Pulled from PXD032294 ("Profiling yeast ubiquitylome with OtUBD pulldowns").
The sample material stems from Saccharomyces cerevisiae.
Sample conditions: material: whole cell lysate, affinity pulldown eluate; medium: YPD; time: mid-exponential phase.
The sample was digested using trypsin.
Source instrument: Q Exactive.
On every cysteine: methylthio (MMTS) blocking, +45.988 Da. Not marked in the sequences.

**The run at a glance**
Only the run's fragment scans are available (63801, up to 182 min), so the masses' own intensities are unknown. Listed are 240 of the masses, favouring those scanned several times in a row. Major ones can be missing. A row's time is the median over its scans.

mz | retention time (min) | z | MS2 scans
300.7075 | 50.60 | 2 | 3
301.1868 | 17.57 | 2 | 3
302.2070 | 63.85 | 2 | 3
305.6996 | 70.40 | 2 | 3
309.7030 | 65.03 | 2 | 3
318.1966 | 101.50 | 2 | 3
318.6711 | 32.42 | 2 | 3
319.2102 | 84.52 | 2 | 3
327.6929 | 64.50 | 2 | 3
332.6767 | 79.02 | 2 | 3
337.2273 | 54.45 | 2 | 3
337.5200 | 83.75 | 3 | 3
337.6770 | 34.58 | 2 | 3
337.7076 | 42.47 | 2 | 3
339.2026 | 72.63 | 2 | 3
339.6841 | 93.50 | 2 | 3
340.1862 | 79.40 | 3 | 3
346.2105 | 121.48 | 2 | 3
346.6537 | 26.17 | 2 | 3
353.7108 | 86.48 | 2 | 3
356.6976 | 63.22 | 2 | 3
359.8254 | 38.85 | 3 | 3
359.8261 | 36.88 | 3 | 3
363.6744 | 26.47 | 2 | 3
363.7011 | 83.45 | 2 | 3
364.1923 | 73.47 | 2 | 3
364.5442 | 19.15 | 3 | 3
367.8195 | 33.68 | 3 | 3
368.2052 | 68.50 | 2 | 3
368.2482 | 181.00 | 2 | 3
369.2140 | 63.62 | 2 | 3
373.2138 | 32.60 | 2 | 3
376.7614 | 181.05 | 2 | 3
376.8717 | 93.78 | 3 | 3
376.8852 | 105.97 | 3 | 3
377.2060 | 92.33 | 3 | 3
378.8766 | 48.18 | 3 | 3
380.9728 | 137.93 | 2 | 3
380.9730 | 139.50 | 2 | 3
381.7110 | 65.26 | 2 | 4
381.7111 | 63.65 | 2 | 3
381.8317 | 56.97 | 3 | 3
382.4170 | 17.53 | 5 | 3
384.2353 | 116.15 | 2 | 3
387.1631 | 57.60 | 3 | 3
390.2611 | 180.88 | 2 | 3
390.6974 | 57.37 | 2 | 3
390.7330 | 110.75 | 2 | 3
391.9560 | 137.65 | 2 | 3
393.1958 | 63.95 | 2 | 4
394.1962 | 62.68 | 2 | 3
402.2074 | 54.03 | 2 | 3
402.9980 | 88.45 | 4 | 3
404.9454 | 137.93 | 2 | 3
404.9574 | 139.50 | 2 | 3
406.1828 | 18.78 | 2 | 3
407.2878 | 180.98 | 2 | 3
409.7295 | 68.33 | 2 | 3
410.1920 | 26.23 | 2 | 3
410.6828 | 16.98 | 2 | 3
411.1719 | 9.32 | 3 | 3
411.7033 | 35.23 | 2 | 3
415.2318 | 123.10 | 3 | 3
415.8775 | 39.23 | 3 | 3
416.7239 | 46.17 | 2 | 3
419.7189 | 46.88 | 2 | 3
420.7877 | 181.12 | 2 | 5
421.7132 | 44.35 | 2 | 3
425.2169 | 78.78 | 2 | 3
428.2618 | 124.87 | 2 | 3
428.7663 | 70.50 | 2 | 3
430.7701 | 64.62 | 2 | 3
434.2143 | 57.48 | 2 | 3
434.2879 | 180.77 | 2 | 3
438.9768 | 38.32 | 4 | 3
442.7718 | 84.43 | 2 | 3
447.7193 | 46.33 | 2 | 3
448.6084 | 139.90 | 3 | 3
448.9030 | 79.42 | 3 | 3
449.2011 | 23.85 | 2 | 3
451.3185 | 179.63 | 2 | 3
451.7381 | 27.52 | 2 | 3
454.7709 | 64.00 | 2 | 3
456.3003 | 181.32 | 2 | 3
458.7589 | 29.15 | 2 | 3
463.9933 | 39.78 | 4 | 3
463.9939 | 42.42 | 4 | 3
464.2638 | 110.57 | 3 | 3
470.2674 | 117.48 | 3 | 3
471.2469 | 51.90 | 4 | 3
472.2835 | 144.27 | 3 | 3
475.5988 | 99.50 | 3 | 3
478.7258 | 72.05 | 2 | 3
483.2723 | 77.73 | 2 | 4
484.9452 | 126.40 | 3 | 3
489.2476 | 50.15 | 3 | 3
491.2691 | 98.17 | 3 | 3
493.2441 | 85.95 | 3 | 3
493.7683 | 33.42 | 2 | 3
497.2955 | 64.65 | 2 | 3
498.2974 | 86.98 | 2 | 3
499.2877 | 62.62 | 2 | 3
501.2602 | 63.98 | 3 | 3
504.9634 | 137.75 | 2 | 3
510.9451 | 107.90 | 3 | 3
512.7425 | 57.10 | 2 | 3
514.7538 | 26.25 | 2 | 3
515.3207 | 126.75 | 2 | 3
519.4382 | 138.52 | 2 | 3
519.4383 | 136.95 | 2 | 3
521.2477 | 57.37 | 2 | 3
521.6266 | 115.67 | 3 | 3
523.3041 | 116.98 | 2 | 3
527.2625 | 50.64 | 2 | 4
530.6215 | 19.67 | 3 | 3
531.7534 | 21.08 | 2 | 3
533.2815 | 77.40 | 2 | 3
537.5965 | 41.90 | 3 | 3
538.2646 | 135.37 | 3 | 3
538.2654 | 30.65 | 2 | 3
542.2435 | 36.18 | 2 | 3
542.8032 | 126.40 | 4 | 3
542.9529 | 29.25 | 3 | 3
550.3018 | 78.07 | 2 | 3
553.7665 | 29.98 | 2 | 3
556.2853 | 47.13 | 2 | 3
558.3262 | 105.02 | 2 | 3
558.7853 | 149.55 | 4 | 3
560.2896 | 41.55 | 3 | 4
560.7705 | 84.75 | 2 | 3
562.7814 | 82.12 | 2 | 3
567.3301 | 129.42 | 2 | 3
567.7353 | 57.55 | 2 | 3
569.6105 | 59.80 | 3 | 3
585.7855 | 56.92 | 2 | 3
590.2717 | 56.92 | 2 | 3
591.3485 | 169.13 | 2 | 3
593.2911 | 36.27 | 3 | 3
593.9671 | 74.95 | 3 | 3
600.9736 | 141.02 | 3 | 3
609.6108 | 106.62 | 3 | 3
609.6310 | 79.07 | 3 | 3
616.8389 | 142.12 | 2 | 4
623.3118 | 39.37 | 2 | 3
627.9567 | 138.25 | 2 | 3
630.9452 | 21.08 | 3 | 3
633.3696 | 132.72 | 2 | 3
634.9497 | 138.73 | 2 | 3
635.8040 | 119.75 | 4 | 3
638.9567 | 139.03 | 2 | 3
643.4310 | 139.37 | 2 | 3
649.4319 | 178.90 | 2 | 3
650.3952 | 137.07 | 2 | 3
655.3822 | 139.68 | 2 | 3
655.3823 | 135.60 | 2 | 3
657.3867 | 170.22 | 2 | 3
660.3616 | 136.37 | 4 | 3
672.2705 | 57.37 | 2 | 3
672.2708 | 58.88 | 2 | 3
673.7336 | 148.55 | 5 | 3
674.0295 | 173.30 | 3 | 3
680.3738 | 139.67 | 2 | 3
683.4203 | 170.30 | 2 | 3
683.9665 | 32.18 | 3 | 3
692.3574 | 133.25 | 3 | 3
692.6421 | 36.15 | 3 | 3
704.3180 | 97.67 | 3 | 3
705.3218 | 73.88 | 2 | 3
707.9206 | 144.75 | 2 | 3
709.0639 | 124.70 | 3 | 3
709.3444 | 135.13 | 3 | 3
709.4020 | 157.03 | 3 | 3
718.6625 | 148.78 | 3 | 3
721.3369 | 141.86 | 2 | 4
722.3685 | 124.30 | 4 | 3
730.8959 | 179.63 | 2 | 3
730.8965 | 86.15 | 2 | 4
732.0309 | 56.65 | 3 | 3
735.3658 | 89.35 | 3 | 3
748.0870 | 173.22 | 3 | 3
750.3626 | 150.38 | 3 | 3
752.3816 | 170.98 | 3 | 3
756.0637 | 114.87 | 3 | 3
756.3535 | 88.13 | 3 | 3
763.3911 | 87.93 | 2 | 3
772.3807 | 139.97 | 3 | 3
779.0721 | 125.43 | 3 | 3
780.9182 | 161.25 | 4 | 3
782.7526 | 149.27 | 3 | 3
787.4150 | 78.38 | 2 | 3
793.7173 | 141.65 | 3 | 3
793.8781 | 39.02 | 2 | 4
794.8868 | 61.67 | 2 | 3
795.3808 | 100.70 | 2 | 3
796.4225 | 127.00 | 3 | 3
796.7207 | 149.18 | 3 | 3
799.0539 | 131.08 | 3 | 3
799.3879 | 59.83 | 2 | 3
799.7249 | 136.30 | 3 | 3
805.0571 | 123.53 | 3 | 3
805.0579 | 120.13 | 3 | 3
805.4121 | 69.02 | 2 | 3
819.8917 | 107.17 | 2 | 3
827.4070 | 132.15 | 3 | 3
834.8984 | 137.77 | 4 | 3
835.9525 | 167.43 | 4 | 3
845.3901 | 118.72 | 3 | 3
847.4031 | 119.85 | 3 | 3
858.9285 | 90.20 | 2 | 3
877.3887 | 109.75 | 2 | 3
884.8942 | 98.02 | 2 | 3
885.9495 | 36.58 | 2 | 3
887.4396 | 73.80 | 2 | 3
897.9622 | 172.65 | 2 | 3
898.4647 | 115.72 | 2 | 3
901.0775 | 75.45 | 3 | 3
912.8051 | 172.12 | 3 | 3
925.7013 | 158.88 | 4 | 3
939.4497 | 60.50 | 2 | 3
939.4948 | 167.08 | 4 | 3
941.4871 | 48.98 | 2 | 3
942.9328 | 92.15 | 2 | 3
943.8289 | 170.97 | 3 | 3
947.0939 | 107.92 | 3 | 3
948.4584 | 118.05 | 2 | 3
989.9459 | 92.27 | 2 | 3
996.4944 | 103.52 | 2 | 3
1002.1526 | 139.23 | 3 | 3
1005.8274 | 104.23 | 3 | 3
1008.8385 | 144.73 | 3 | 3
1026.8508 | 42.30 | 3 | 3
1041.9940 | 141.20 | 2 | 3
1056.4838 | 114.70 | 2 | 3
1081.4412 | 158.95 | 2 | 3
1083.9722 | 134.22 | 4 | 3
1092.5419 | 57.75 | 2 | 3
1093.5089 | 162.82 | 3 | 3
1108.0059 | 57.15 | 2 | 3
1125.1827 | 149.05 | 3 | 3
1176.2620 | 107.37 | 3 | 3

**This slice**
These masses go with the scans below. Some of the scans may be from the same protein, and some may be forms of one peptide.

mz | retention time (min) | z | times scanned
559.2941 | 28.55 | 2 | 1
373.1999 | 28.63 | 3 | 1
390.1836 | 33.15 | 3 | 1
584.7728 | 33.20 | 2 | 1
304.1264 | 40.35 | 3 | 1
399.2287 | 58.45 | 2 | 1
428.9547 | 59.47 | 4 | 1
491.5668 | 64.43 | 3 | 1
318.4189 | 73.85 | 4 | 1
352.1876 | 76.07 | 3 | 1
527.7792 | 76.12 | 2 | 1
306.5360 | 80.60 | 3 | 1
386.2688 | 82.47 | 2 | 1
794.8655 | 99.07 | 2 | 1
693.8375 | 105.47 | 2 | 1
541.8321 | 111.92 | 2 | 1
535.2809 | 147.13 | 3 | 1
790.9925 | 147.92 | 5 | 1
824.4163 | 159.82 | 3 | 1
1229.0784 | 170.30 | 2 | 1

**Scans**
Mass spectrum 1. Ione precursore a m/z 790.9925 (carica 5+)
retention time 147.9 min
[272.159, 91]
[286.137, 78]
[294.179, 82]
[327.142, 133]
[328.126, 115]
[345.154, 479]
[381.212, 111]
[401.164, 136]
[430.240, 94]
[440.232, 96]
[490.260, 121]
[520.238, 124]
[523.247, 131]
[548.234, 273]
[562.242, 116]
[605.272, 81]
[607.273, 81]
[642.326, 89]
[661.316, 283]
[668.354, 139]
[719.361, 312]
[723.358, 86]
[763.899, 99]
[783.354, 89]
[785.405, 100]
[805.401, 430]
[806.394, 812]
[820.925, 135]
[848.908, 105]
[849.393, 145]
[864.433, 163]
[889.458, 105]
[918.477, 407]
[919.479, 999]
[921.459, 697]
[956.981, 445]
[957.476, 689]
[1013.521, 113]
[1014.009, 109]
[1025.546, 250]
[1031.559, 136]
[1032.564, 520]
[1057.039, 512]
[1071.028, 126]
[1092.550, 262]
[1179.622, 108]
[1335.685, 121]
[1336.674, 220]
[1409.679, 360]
Proposed peptide: WENKEHPEFGETVLLSEQVSHHPPVTAFSIFNDK selected as M+2
Probability: 50%
Other candidates: WEN(+0.98)KEHPEFGETVLLSEQVSHHPPVTAFSIFNDK selected as M+1 - 10%
The 1 Da shift has two readings: isotope or deamidation.
From: Oxysterol-binding protein homolog 4 (KES1, P35844), if the peptide is right
Fragment annotation (best match): 523.247 -> y4, 668.354 -> y12++, 723.358 -> y6, 783.354 -> b13-H2O++, 805.401 -> y14++, 848.908 -> b14++, 889.458 -> y16-H2O++, 1335.685 -> y12

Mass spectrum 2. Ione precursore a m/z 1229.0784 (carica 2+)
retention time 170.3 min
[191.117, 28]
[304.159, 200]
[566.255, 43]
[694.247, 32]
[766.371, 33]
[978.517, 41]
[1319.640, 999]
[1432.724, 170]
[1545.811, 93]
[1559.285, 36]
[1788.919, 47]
Proposed peptide: AFMDGFNELIPEDLVTVFDER
Probability: 90%
From: E3 ubiquitin-protein ligase RSP5 (RSP5, P39940)
Fragment annotation: 191.117 -> a2, 304.159 -> y2, 566.255 -> y4, 766.371 -> y6, 978.517 -> y8, 1319.640 -> y11, 1432.724 -> y12, 1545.811 -> y13

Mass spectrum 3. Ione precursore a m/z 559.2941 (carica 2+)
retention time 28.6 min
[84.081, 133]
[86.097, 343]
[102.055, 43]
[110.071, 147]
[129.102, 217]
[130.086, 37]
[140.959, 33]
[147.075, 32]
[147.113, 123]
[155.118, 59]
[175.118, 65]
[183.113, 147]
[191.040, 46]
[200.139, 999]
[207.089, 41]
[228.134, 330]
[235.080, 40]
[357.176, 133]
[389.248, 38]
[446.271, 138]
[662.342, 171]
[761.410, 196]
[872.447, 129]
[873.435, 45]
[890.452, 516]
Proposed peptide: NIEVTDGNKK
Probability: 99%
From: E3 ubiquitin-protein ligase RSP5 (RSP5, P39940)
Fragment annotation: 84.081 -> imm. K-NH3, 86.097 -> imm. L/I, 102.055 -> imm. E, 129.102 -> y1-H2O, 130.086 -> y1-NH3, 147.113 -> y1, 200.139 -> a2, 228.134 -> b2, 357.176 -> b3, 389.248 -> y3, 446.271 -> y4, 662.342 -> y6, 761.410 -> y7, 872.447 -> y8-H2O, 873.435 -> y8-NH3, 890.452 -> y8

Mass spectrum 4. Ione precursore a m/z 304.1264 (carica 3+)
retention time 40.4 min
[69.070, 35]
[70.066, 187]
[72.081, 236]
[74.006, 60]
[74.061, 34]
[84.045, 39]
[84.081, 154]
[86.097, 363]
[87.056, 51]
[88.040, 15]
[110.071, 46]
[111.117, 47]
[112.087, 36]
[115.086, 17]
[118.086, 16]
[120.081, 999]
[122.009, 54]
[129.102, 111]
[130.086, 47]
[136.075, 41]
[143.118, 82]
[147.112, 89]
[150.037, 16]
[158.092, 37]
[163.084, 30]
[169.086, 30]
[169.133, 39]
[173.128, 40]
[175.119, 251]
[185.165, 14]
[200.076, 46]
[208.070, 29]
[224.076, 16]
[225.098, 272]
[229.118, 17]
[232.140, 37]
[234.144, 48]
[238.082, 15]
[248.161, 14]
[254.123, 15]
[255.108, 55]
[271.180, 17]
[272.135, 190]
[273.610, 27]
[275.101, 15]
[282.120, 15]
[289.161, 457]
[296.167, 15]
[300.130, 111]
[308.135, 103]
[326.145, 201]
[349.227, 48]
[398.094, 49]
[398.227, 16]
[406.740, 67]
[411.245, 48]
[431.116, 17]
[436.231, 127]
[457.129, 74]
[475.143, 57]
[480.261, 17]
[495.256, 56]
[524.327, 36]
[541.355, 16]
Proposed peptide: SHTCFNR
Probability: 99%
From: E3 ubiquitin-protein ligase RSP5 (RSP5, P39940)
Fragment annotation: 74.061 -> imm. T, 87.056 -> imm. N, 110.071 -> imm. H, 112.087 -> imm. R-NH3, 120.081 -> imm. F, 158.092 -> y1-NH3, 175.119 -> y1, 225.098 -> b2, 272.135 -> y2-NH3, 289.161 -> y2, 308.135 -> b3-H2O, 326.145 -> b3, 436.231 -> y3, 457.129 -> b4-H2O, 475.143 -> b4

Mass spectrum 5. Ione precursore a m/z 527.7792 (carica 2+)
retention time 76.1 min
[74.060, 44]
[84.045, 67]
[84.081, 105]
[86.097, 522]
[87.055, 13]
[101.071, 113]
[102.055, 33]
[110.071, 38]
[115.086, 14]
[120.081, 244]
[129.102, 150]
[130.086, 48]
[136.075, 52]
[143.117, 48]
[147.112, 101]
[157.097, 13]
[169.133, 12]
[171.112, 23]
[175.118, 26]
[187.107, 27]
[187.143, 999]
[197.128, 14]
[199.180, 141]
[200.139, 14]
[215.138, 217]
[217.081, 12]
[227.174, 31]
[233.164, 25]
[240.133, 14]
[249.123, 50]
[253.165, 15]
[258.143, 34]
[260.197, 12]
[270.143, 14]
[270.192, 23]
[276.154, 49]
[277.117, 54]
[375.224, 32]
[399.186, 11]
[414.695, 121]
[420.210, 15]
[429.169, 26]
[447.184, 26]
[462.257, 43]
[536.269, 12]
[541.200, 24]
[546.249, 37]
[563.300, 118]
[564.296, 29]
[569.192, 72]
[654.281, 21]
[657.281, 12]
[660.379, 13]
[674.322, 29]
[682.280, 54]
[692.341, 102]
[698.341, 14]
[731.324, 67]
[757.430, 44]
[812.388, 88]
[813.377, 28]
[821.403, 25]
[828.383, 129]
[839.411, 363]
Proposed peptide: ILPGQCHIK
Probability: 95%
From: E3 ubiquitin-protein ligase RSP5 (RSP5, P39940)
Fragment annotation: 84.045 -> imm. Q-NH3, 84.081 -> imm. K-NH3, 86.097 -> imm. L/I, 101.071 -> imm. Q, 110.071 -> imm. H, 129.102 -> y1-H2O, 130.086 -> y1-NH3, 147.112 -> y1, 199.180 -> a2, 227.174 -> b2, 260.197 -> y2, 414.695 -> y7++, 546.249 -> y4, 569.192 -> internal PGQCH, 657.281 -> y5-NH3, 682.280 -> internal PGQCHI, 731.324 -> y6, 828.383 -> y7
Likely co-fragmented peptide: TLFETSVEK [z=2] - 215.138 -> b2, 276.154 -> y2, 375.224 -> y3, 462.257 -> y4, 563.300 -> y5, 692.341 -> y6, 839.411 -> y7

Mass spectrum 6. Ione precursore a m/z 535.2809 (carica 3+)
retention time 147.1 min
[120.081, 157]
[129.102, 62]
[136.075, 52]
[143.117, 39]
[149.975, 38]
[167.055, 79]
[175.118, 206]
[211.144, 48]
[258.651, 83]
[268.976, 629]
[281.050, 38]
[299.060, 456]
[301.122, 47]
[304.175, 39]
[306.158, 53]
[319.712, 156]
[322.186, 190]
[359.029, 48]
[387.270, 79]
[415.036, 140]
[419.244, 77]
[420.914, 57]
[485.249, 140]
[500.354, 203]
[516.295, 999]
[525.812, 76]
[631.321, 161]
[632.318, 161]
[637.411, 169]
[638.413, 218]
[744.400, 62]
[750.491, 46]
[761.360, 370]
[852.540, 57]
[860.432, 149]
Proposed peptide: ALHYFEVLDPIMR
Probability: 99%
From: Conserved oligomeric Golgi complex subunit 3 (COG3, P40094)
Fragment annotation: 120.081 -> imm. F, 136.075 -> imm. Y, 175.118 -> y1, 211.144 -> internal PI, 258.651 -> y4++, 304.175 -> b3-H2O, 306.158 -> y2, 322.186 -> b3, 419.244 -> y3, 485.249 -> b4, 516.295 -> y4, 631.321 -> y5, 632.318 -> b5, 744.400 -> y6, 761.360 -> b6, 860.432 -> b7

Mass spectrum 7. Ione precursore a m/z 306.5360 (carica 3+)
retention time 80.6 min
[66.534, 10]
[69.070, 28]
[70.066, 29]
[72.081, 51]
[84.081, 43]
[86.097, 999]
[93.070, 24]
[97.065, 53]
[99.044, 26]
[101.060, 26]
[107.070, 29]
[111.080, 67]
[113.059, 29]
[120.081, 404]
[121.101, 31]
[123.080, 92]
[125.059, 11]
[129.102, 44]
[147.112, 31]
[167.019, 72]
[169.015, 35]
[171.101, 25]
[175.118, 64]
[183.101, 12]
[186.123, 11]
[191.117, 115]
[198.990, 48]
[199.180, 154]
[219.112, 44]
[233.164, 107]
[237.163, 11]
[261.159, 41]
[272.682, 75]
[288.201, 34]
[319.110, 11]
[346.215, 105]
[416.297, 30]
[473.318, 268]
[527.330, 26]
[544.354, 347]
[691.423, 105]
Proposed peptide: IFIAIRGK
Probability: 98%
From: Damage response protein 1 (DAP1, Q12091)
Fragment annotation: 84.081 -> imm. K-NH3, 86.097 -> imm. L/I, 120.081 -> imm. F, 129.102 -> y1-H2O, 147.112 -> y1, 186.123 -> y2-H2O, 233.164 -> a2, 237.163 -> y4++, 261.159 -> b2, 272.682 -> y5++, 473.318 -> y4, 527.330 -> y5-NH3, 544.354 -> y5

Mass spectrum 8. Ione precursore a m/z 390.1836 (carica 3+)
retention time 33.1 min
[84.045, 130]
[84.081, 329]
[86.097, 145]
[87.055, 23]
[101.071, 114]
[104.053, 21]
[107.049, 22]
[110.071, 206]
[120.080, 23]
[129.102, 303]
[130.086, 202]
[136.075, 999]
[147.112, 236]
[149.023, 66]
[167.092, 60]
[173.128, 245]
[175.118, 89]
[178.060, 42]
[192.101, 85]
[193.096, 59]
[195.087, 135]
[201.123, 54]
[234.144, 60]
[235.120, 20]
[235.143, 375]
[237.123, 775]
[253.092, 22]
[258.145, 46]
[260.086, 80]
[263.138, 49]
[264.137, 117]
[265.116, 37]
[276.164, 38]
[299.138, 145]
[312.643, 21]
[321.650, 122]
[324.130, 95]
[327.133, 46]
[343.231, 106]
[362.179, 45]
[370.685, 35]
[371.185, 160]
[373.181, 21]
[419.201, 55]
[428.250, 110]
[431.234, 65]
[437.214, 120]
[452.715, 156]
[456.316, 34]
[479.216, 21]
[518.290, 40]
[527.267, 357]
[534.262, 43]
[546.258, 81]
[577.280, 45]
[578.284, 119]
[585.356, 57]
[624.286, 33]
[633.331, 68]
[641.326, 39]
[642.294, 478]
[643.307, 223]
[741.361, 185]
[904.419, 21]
Proposed peptide: TYYVDHNTR
Probability: 99%
From: E3 ubiquitin-protein ligase RSP5 (RSP5, P39940)
Fragment annotation: 87.055 -> imm. N, 110.071 -> imm. H, 136.075 -> imm. Y, 175.118 -> y1, 235.143 -> internal YV-CO, 237.123 -> a2, 253.092 -> internal DH, 263.138 -> internal YV, 264.137 -> y4++, 265.116 -> b2, 276.164 -> y2, 299.138 -> internal YY-CO, 312.643 -> y5-H2O++, 321.650 -> y5++, 327.133 -> internal YY, 362.179 -> y6-H2O++, 371.185 -> y6++, 373.181 -> y3-NH3, 452.715 -> y7++, 527.267 -> y4, 624.286 -> y5-H2O, 642.294 -> y5, 741.361 -> y6, 904.419 -> y7

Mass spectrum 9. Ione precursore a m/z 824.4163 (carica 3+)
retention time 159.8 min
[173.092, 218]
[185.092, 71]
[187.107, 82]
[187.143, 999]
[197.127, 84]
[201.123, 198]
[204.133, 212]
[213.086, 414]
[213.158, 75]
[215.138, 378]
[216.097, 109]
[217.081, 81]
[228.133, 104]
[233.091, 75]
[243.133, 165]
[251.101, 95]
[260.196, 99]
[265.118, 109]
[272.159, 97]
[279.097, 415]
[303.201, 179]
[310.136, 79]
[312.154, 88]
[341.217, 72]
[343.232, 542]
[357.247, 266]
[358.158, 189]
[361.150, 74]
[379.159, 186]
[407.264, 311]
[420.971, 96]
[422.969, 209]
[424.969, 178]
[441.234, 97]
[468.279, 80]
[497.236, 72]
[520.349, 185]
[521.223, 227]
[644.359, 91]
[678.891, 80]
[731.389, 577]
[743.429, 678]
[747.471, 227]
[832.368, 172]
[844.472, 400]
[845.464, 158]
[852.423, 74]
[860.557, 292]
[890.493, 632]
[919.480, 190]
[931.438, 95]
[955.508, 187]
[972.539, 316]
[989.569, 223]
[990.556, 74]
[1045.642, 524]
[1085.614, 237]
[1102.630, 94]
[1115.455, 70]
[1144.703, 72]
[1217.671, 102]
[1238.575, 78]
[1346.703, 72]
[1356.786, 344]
Proposed peptide: YDIEYDTNTPDVGQLNLLFIK
Probability: 99%
From: U1 SNP1-associating protein 1 (USA1, Q03714)
Fragment annotation: 204.133 -> y3++, 251.101 -> a2, 260.196 -> y2, 279.097 -> b2, 312.154 -> internal PDV, 341.217 -> internal LNL, 358.158 -> internal DIE, 407.264 -> y3, 497.236 -> internal PDVGQ, 520.349 -> y4, 521.223 -> b4, 678.891 -> y12++, 747.471 -> y6, 860.557 -> y7, 1045.642 -> y9, 1115.455 -> b9, 1144.703 -> y10, 1356.786 -> y12

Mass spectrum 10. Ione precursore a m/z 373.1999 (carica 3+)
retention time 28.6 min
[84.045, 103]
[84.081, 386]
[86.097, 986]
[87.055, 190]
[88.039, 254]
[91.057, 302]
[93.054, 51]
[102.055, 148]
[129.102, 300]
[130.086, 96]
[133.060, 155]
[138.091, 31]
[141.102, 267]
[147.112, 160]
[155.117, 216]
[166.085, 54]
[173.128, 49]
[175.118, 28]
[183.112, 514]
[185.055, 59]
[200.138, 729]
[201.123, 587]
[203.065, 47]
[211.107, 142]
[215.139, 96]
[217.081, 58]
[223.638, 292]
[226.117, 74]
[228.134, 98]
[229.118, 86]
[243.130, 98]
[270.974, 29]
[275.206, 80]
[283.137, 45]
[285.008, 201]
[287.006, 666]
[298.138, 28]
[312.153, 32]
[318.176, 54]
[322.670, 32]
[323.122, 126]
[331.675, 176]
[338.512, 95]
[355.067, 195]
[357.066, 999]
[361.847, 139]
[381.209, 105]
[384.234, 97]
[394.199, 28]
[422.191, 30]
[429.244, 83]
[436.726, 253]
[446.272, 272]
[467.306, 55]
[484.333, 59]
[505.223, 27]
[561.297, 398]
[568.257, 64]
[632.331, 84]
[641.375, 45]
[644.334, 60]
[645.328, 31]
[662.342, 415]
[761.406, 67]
Same neutral mass as scan 3, at another charge and at about the same time. Recurring here: that scan's b2, y1, y4, y6 and y7.
Proposed peptide: NIEVTDGNKK
Probability: 99%
From: E3 ubiquitin-protein ligase RSP5 (RSP5, P39940)
Fragment annotation: 84.045 -> imm. E-H2O, 84.081 -> imm. K-NH3, 86.097 -> imm. L/I, 87.055 -> a1, 88.039 -> imm. D, 102.055 -> imm. E, 129.102 -> y1-H2O, 130.086 -> y1-NH3, 147.112 -> y1, 200.138 -> a2, 211.107 -> b2-NH3, 223.638 -> y4++, 228.134 -> b2, 275.206 -> y2, 322.670 -> y6-H2O++, 331.675 -> y6++, 381.209 -> y7++, 429.244 -> y4-NH3, 436.726 -> y8-H2O++, 446.272 -> y4, 561.297 -> y5, 644.334 -> y6-H2O, 662.342 -> y6, 761.406 -> y7

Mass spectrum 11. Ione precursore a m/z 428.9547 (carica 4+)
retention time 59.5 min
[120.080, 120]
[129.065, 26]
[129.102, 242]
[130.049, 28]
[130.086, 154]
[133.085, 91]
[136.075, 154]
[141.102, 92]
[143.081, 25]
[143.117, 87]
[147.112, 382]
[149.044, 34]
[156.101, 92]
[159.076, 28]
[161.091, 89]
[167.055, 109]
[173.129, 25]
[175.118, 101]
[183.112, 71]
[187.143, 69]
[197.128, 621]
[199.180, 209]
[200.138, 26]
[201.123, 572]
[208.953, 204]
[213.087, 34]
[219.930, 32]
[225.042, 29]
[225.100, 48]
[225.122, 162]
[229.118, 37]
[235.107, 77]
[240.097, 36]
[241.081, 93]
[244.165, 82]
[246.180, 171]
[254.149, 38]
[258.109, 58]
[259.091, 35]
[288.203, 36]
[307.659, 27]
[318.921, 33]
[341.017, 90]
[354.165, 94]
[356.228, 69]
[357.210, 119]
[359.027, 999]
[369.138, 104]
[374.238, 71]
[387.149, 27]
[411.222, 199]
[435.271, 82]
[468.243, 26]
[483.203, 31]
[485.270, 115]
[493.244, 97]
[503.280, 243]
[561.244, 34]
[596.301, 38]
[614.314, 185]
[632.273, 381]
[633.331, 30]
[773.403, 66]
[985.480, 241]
Proposed peptide: DITSSSHPDSNHFIR
Probability: 90%
From: U1 SNP1-associating protein 1 (USA1, Q03714)
Fragment annotation: 120.080 -> imm. F, 175.118 -> y1, 201.123 -> a2, 229.118 -> b2, 288.203 -> y2, 435.271 -> y3, 493.244 -> y8++, 773.403 -> y6, 985.480 -> y8

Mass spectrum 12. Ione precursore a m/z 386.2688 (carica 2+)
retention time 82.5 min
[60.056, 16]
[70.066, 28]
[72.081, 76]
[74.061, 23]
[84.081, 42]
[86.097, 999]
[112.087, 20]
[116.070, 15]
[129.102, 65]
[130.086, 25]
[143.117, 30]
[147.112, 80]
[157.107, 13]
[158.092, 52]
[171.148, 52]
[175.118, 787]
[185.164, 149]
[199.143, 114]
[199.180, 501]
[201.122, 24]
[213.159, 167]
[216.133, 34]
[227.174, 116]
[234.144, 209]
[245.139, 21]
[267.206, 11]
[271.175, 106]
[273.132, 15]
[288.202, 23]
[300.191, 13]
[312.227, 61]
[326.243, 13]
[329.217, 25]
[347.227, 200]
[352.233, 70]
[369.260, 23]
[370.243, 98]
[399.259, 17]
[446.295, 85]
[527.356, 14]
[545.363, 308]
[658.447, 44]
Proposed peptide: LIVVLSK
Probability: 99%
From: E3 ubiquitin-protein ligase RSP5 (RSP5, P39940)
Fragment annotation: 72.081 -> imm. V, 84.081 -> imm. K-NH3, 86.097 -> imm. L/I, 129.102 -> y1-H2O, 130.086 -> y1-NH3, 147.112 -> y1, 171.148 -> internal VV-CO, 185.164 -> internal IV-CO, 199.143 -> internal VV, 199.180 -> a2, 201.122 -> internal LS, 213.159 -> internal IV, 216.133 -> y2-H2O, 227.174 -> b2, 234.144 -> y2, 300.191 -> internal VLS, 312.227 -> internal IVV, 326.243 -> b3, 329.217 -> y3-H2O, 347.227 -> y3, 399.259 -> internal VVLS, 446.295 -> y4, 527.356 -> y5-H2O, 545.363 -> y5, 658.447 -> y6

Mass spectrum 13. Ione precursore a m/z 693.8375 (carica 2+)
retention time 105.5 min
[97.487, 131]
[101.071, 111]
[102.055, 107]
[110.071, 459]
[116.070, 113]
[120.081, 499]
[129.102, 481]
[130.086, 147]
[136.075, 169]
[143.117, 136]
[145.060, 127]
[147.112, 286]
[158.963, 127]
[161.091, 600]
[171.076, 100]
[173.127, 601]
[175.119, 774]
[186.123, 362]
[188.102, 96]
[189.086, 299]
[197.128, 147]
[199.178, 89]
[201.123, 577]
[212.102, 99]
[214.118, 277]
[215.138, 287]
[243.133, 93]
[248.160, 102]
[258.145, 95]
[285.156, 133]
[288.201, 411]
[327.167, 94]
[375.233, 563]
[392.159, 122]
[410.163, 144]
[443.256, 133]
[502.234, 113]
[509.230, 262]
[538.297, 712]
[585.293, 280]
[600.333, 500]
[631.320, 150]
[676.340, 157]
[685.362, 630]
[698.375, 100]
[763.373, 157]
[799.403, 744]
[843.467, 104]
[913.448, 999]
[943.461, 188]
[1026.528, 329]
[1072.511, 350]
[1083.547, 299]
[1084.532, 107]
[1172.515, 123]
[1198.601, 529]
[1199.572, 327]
Proposed peptide: TSN(+0.98)GLNNFYSIR
Probability: 90%
From: Protein-toxin resistance protein KTD1 (KTD1, P39548)
Fragment annotation: 120.081 -> imm. F, 136.075 -> imm. Y, 161.091 -> a2, 171.076 -> b2-H2O, 173.127 -> internal SI-CO, 175.119 -> y1, 189.086 -> b2, 201.123 -> internal SI, 285.156 -> internal GLN, 288.201 -> y2, 375.233 -> y3, 538.297 -> y4, 685.362 -> y5, 799.403 -> y6, 913.448 -> y7, 1026.528 -> y8, 1083.547 -> y9

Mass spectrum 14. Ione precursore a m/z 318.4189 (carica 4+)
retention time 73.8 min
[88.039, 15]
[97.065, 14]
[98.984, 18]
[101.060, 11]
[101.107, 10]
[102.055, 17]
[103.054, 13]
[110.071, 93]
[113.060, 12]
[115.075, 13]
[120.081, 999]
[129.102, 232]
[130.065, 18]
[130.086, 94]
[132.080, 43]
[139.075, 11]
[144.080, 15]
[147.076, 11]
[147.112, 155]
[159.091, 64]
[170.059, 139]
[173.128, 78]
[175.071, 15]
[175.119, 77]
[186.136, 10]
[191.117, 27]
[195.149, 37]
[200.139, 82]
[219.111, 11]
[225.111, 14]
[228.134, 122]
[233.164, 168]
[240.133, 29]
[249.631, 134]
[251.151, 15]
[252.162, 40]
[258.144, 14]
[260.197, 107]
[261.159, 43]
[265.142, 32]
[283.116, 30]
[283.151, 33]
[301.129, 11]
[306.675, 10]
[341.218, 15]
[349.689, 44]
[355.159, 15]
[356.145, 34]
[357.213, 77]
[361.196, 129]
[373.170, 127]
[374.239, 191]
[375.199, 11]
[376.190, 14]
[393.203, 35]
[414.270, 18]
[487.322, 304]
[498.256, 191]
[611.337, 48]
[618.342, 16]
Proposed peptide: KEDLSSIHWR
Probability: 99%
From: Oxysterol-binding protein homolog 4 (KES1, P35844)
Fragment annotation: 88.039 -> imm. D, 101.107 -> a1, 102.055 -> imm. E, 110.071 -> imm. H, 159.091 -> imm. W, 175.119 -> y1, 240.133 -> b2-H2O, 249.631 -> y3++, 258.144 -> b2, 349.689 -> y5++, 355.159 -> b3-H2O, 356.145 -> b3-NH3, 361.196 -> y2, 373.170 -> b3, 393.203 -> y6++, 498.256 -> y3, 611.337 -> y4

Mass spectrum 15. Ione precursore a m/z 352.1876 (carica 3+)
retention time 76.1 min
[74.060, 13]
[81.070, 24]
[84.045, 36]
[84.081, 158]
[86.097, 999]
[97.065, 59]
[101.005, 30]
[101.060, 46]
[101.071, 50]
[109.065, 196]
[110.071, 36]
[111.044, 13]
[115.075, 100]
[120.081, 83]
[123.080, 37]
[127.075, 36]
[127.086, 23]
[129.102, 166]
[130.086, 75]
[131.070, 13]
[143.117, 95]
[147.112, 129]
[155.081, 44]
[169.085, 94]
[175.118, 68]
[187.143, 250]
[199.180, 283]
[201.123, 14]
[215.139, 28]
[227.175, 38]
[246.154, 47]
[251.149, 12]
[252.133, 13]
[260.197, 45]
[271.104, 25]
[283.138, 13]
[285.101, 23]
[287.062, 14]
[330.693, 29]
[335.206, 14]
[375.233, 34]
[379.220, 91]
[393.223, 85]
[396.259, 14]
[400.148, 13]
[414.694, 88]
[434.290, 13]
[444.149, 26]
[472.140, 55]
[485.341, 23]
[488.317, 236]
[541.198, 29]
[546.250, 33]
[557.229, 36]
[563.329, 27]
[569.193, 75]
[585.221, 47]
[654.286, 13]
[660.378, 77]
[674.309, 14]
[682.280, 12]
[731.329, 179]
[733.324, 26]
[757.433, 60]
Same neutral mass as scan 5, at another charge and at about the same time. Recurring here: that scan's b2, y1, y2, y4, y6 and y7++.
Proposed peptide: ILPGQCHIK
Probability: 90%
From: E3 ubiquitin-protein ligase RSP5 (RSP5, P39940)
Fragment annotation: 74.060 -> y1++, 84.045 -> imm. Q-NH3, 84.081 -> imm. K-NH3, 86.097 -> imm. L/I, 101.071 -> imm. Q, 110.071 -> imm. H, 127.086 -> internal PG-CO, 129.102 -> y1-H2O, 130.086 -> y1-NH3, 147.112 -> y1, 155.081 -> internal PG, 199.180 -> a2, 227.175 -> b2, 251.149 -> internal HI, 260.197 -> y2, 283.138 -> internal PGQ, 287.062 -> internal CH, 400.148 -> internal CHI, 414.694 -> y7++, 472.140 -> internal GQCH, 546.250 -> y4, 569.193 -> internal PGQCH, 674.309 -> y5, 682.280 -> internal PGQCHI, 731.329 -> y6
Likely co-fragmented peptide: AVKPPGLFAR [z=3] - 175.118 -> y1, 246.154 -> y2, 393.223 -> y3, 396.259 -> b4, 563.329 -> y5, 660.378 -> y6, 757.433 -> y7

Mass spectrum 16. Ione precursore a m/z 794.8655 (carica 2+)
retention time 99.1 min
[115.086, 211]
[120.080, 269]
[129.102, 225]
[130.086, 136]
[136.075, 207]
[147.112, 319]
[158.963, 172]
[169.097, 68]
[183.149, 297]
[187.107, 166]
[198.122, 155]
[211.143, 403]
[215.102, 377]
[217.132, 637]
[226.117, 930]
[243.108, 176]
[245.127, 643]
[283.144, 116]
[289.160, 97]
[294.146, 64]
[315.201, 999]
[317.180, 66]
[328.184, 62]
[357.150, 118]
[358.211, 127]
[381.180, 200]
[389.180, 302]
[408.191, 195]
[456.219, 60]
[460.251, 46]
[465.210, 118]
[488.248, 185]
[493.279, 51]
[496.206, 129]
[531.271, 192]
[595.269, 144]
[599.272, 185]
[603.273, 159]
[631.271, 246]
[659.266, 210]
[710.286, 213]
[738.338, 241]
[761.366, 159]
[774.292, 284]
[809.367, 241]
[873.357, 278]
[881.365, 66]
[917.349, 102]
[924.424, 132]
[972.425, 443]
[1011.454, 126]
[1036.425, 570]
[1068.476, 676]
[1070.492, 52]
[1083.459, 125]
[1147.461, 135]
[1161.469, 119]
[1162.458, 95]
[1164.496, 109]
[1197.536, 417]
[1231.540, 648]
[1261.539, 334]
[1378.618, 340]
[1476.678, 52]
Proposed peptide: VDLPQYVDYDSM(+15.99)K
Probability: 99%
From: E3 ubiquitin-protein ligase RSP5 (RSP5, P39940)
Fragment annotation: 129.102 -> y1-H2O, 130.086 -> y1-NH3, 136.075 -> imm. Y, 147.112 -> y1, 187.107 -> a2, 215.102 -> b2, 294.146 -> y2, 317.180 -> y3-CH4SO, 328.184 -> b3, 381.180 -> y3, 389.180 -> internal PQY, 488.248 -> internal PQYV, 496.206 -> y4, 595.269 -> y5-CH4SO, 599.272 -> y10-CH4SO++, 603.273 -> internal PQYVD, 631.271 -> y10++, 659.266 -> y5, 774.292 -> y6, 809.367 -> y7-CH4SO, 873.357 -> y7, 972.425 -> y8-CH4SO, 1036.425 -> y8, 1147.461 -> y9-NH3, 1164.496 -> y9, 1197.536 -> y10-CH4SO, 1261.539 -> y10, 1378.618 -> b12-CH4SO

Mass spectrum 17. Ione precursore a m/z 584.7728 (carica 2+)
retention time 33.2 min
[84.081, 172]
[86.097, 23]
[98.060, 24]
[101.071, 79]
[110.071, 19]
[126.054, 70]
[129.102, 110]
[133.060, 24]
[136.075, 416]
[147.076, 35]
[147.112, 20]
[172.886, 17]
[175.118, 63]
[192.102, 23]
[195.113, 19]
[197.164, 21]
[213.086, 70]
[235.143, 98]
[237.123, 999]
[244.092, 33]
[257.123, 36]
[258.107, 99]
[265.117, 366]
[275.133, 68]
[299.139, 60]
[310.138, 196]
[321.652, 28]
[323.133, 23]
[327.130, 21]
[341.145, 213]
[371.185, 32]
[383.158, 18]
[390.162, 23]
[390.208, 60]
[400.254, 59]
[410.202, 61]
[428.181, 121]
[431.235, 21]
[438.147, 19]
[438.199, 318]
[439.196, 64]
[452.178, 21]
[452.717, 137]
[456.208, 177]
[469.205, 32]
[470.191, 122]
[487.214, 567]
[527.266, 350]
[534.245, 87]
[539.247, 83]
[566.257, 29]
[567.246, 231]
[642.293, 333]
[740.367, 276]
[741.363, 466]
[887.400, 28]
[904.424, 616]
Same neutral mass as scan 8, in a different charge state and at about the same time. Recurring here: scan 8's y1, y4, y5, y5++, y6, y6++, y7 and y7++.
Proposed peptide: TYYVDHNTR
Probability: 99%
From: E3 ubiquitin-protein ligase RSP5 (RSP5, P39940)
Fragment annotation: 110.071 -> imm. H, 136.075 -> imm. Y, 175.118 -> y1, 237.123 -> a2, 265.117 -> b2, 299.139 -> internal YY-CO, 321.652 -> y5++, 327.130 -> internal YY, 371.185 -> y6++, 390.208 -> y3, 428.181 -> b3, 452.717 -> y7++, 527.266 -> y4, 534.245 -> y8++, 642.293 -> y5, 741.363 -> y6, 887.400 -> y7-NH3, 904.424 -> y7

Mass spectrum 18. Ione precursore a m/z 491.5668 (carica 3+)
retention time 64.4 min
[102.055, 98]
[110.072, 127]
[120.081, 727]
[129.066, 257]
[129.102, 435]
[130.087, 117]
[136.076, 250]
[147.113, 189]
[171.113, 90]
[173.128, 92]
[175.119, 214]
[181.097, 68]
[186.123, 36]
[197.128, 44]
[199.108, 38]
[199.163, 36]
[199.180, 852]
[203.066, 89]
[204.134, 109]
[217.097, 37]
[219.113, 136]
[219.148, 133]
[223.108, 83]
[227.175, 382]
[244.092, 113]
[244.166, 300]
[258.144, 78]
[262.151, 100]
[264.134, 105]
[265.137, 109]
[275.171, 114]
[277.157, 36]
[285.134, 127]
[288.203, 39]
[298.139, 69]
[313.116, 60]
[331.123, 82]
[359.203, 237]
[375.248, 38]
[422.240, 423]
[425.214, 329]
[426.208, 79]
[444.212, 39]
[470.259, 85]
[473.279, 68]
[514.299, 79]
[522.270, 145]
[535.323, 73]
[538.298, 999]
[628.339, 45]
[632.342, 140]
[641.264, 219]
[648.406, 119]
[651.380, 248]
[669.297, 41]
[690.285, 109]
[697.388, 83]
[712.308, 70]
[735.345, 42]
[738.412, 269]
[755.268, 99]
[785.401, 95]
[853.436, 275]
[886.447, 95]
Proposed peptide: FNEKDGLM(+15.99)YPSR
Probability: 90%
From: UDP-N-acetylglucosamine--dolichyl-phosphate N-acetylglucosaminephosphotransferase (ALG7, P07286)
Fragment annotation: 102.055 -> imm. E, 120.081 -> imm. F, 136.076 -> imm. Y, 175.119 -> y1, 262.151 -> y2, 359.203 -> y3, 522.270 -> y4, 641.264 -> b11-NH3++, 669.297 -> y5
Likely co-fragmented peptide: GADSIIYSR [z=2] - 129.066 -> b2, 244.092 -> b3, 331.123 -> b4, 425.214 -> y3, 444.212 -> b5, 538.298 -> y4, 651.380 -> y5, 738.412 -> y6

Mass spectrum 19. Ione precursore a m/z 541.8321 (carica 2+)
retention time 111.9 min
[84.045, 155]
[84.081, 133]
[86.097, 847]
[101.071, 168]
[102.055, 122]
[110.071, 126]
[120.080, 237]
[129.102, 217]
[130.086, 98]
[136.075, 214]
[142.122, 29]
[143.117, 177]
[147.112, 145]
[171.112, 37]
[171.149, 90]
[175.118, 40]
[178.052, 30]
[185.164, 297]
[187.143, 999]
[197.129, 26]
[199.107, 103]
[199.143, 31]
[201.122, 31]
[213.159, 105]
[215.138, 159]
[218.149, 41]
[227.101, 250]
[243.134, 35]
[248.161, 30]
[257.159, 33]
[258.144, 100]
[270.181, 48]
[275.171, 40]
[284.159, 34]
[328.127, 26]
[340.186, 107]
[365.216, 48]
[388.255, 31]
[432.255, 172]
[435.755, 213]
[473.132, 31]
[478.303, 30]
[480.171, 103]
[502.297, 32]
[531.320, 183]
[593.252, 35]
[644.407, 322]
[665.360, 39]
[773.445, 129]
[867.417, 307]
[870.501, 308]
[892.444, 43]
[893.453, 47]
Proposed peptide: LVPELVGLSR
Probability: 99%
From: Sterol regulatory element-binding protein ECM22 (ECM22, Q05958)
Fragment annotation: 84.045 -> imm. E-H2O, 86.097 -> imm. L/I, 102.055 -> imm. E, 175.118 -> y1, 185.164 -> a2, 213.159 -> b2, 257.159 -> y5-H2O++, 258.144 -> internal GLS, 270.181 -> internal LVG, 340.186 -> internal PEL, 432.255 -> y4, 435.755 -> y8++, 531.320 -> y5, 644.407 -> y6, 773.445 -> y7, 870.501 -> y8

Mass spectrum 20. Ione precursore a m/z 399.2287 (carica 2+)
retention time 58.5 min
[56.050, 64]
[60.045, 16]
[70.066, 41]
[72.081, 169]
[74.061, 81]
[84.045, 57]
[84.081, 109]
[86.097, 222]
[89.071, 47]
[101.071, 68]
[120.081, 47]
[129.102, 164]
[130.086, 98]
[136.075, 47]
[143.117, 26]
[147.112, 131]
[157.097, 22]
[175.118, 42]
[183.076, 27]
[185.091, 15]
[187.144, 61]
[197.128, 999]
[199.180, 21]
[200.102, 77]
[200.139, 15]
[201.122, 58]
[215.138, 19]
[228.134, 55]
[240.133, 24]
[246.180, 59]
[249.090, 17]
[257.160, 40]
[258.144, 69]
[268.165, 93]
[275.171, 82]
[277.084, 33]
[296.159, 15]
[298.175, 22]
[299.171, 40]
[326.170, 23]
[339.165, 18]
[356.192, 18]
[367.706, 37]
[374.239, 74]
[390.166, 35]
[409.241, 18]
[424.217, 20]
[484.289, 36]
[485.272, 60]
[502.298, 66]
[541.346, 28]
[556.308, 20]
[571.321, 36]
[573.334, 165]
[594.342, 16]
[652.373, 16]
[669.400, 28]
Proposed peptide: (-17.03)-QLAQLNK
Probability: 80%
Other candidates: (-17.03)-QIAQLNK - 20%
Leucine and isoleucine cannot be told apart here.
From: Sterol regulatory element-binding protein ECM22 (ECM22, Q05958) (or a close relative)
Fragment annotation (best match): 84.045 -> a1, 84.081 -> imm. K-NH3, 86.097 -> imm. L/I, 101.071 -> imm. Q, 129.102 -> y1-H2O, 130.086 -> y1-NH3, 147.112 -> y1, 197.128 -> a2, 200.102 -> internal AQ, 200.139 -> internal LN-CO, 228.134 -> internal LN, 268.165 -> a3, 296.159 -> b3, 356.192 -> internal QLN, 374.239 -> y3, 424.217 -> b4, 484.289 -> y4-H2O, 485.272 -> y4-NH3, 502.298 -> y4, 556.308 -> y5-NH3, 573.334 -> y5

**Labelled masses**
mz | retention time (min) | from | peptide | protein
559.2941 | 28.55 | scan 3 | NIEVTDGNKK | RSP5
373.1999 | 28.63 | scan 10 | NIEVTDGNKK | RSP5
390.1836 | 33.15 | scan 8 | TYYVDHNTR | RSP5
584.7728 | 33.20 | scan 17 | TYYVDHNTR | RSP5
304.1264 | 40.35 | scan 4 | SHTCFNR | RSP5
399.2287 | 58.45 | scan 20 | (-17.03)-QLAQLNK (I or L uncertain) | ECM22 (or a close relative)
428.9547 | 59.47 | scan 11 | DITSSSHPDSNHFIR | USA1
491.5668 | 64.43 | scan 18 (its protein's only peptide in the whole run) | FNEKDGLM(+15.99)YPSR | ALG7 (rests on one peptide)
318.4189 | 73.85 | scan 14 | KEDLSSIHWR | KES1
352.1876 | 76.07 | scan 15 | ILPGQCHIK | RSP5
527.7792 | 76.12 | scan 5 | ILPGQCHIK | RSP5
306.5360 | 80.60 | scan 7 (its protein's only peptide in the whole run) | IFIAIRGK | DAP1 (rests on one peptide)
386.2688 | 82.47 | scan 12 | LIVVLSK | RSP5
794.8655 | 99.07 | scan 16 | VDLPQYVDYDSM(+15.99)K | RSP5
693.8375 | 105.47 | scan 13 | TSN(+0.98)GLNNFYSIR | KTD1
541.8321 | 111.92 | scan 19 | LVPELVGLSR | ECM22
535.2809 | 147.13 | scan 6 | ALHYFEVLDPIMR | COG3
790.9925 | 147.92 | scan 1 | WENKEHPEFGETVLLSEQVSHHPPVTAFSIFNDK selected as M+2 (uncertain) | KES1, if the peptide is right
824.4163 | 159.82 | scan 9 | YDIEYDTNTPDVGQLNLLFIK | USA1
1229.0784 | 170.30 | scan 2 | AFMDGFNELIPEDLVTVFDER | RSP5

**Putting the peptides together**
- Scans 2, 3, 4, 5, 8, 10, 12, 15, 16 and 17: 7 peptides of E3 ubiquitin-protein ligase RSP5 (RSP5, P39940). These scans cover residues 131-137, 245-253, 450-458, 632-641, 662-682 and 774-793 of its 809 residues.
- Scans 9 and 11: 2 peptides of U1 SNP1-associating protein 1 (USA1, Q03714). These scans cover residues 94-108 and 652-672 of its 838 residues.
- Scans 19 and 20: 2 peptides of Sterol regulatory element-binding protein ECM22 (ECM22, Q05958). These scans cover residues 281-287 and 488-497 of its 814 residues. 1 of the peptides could also come from a close relative.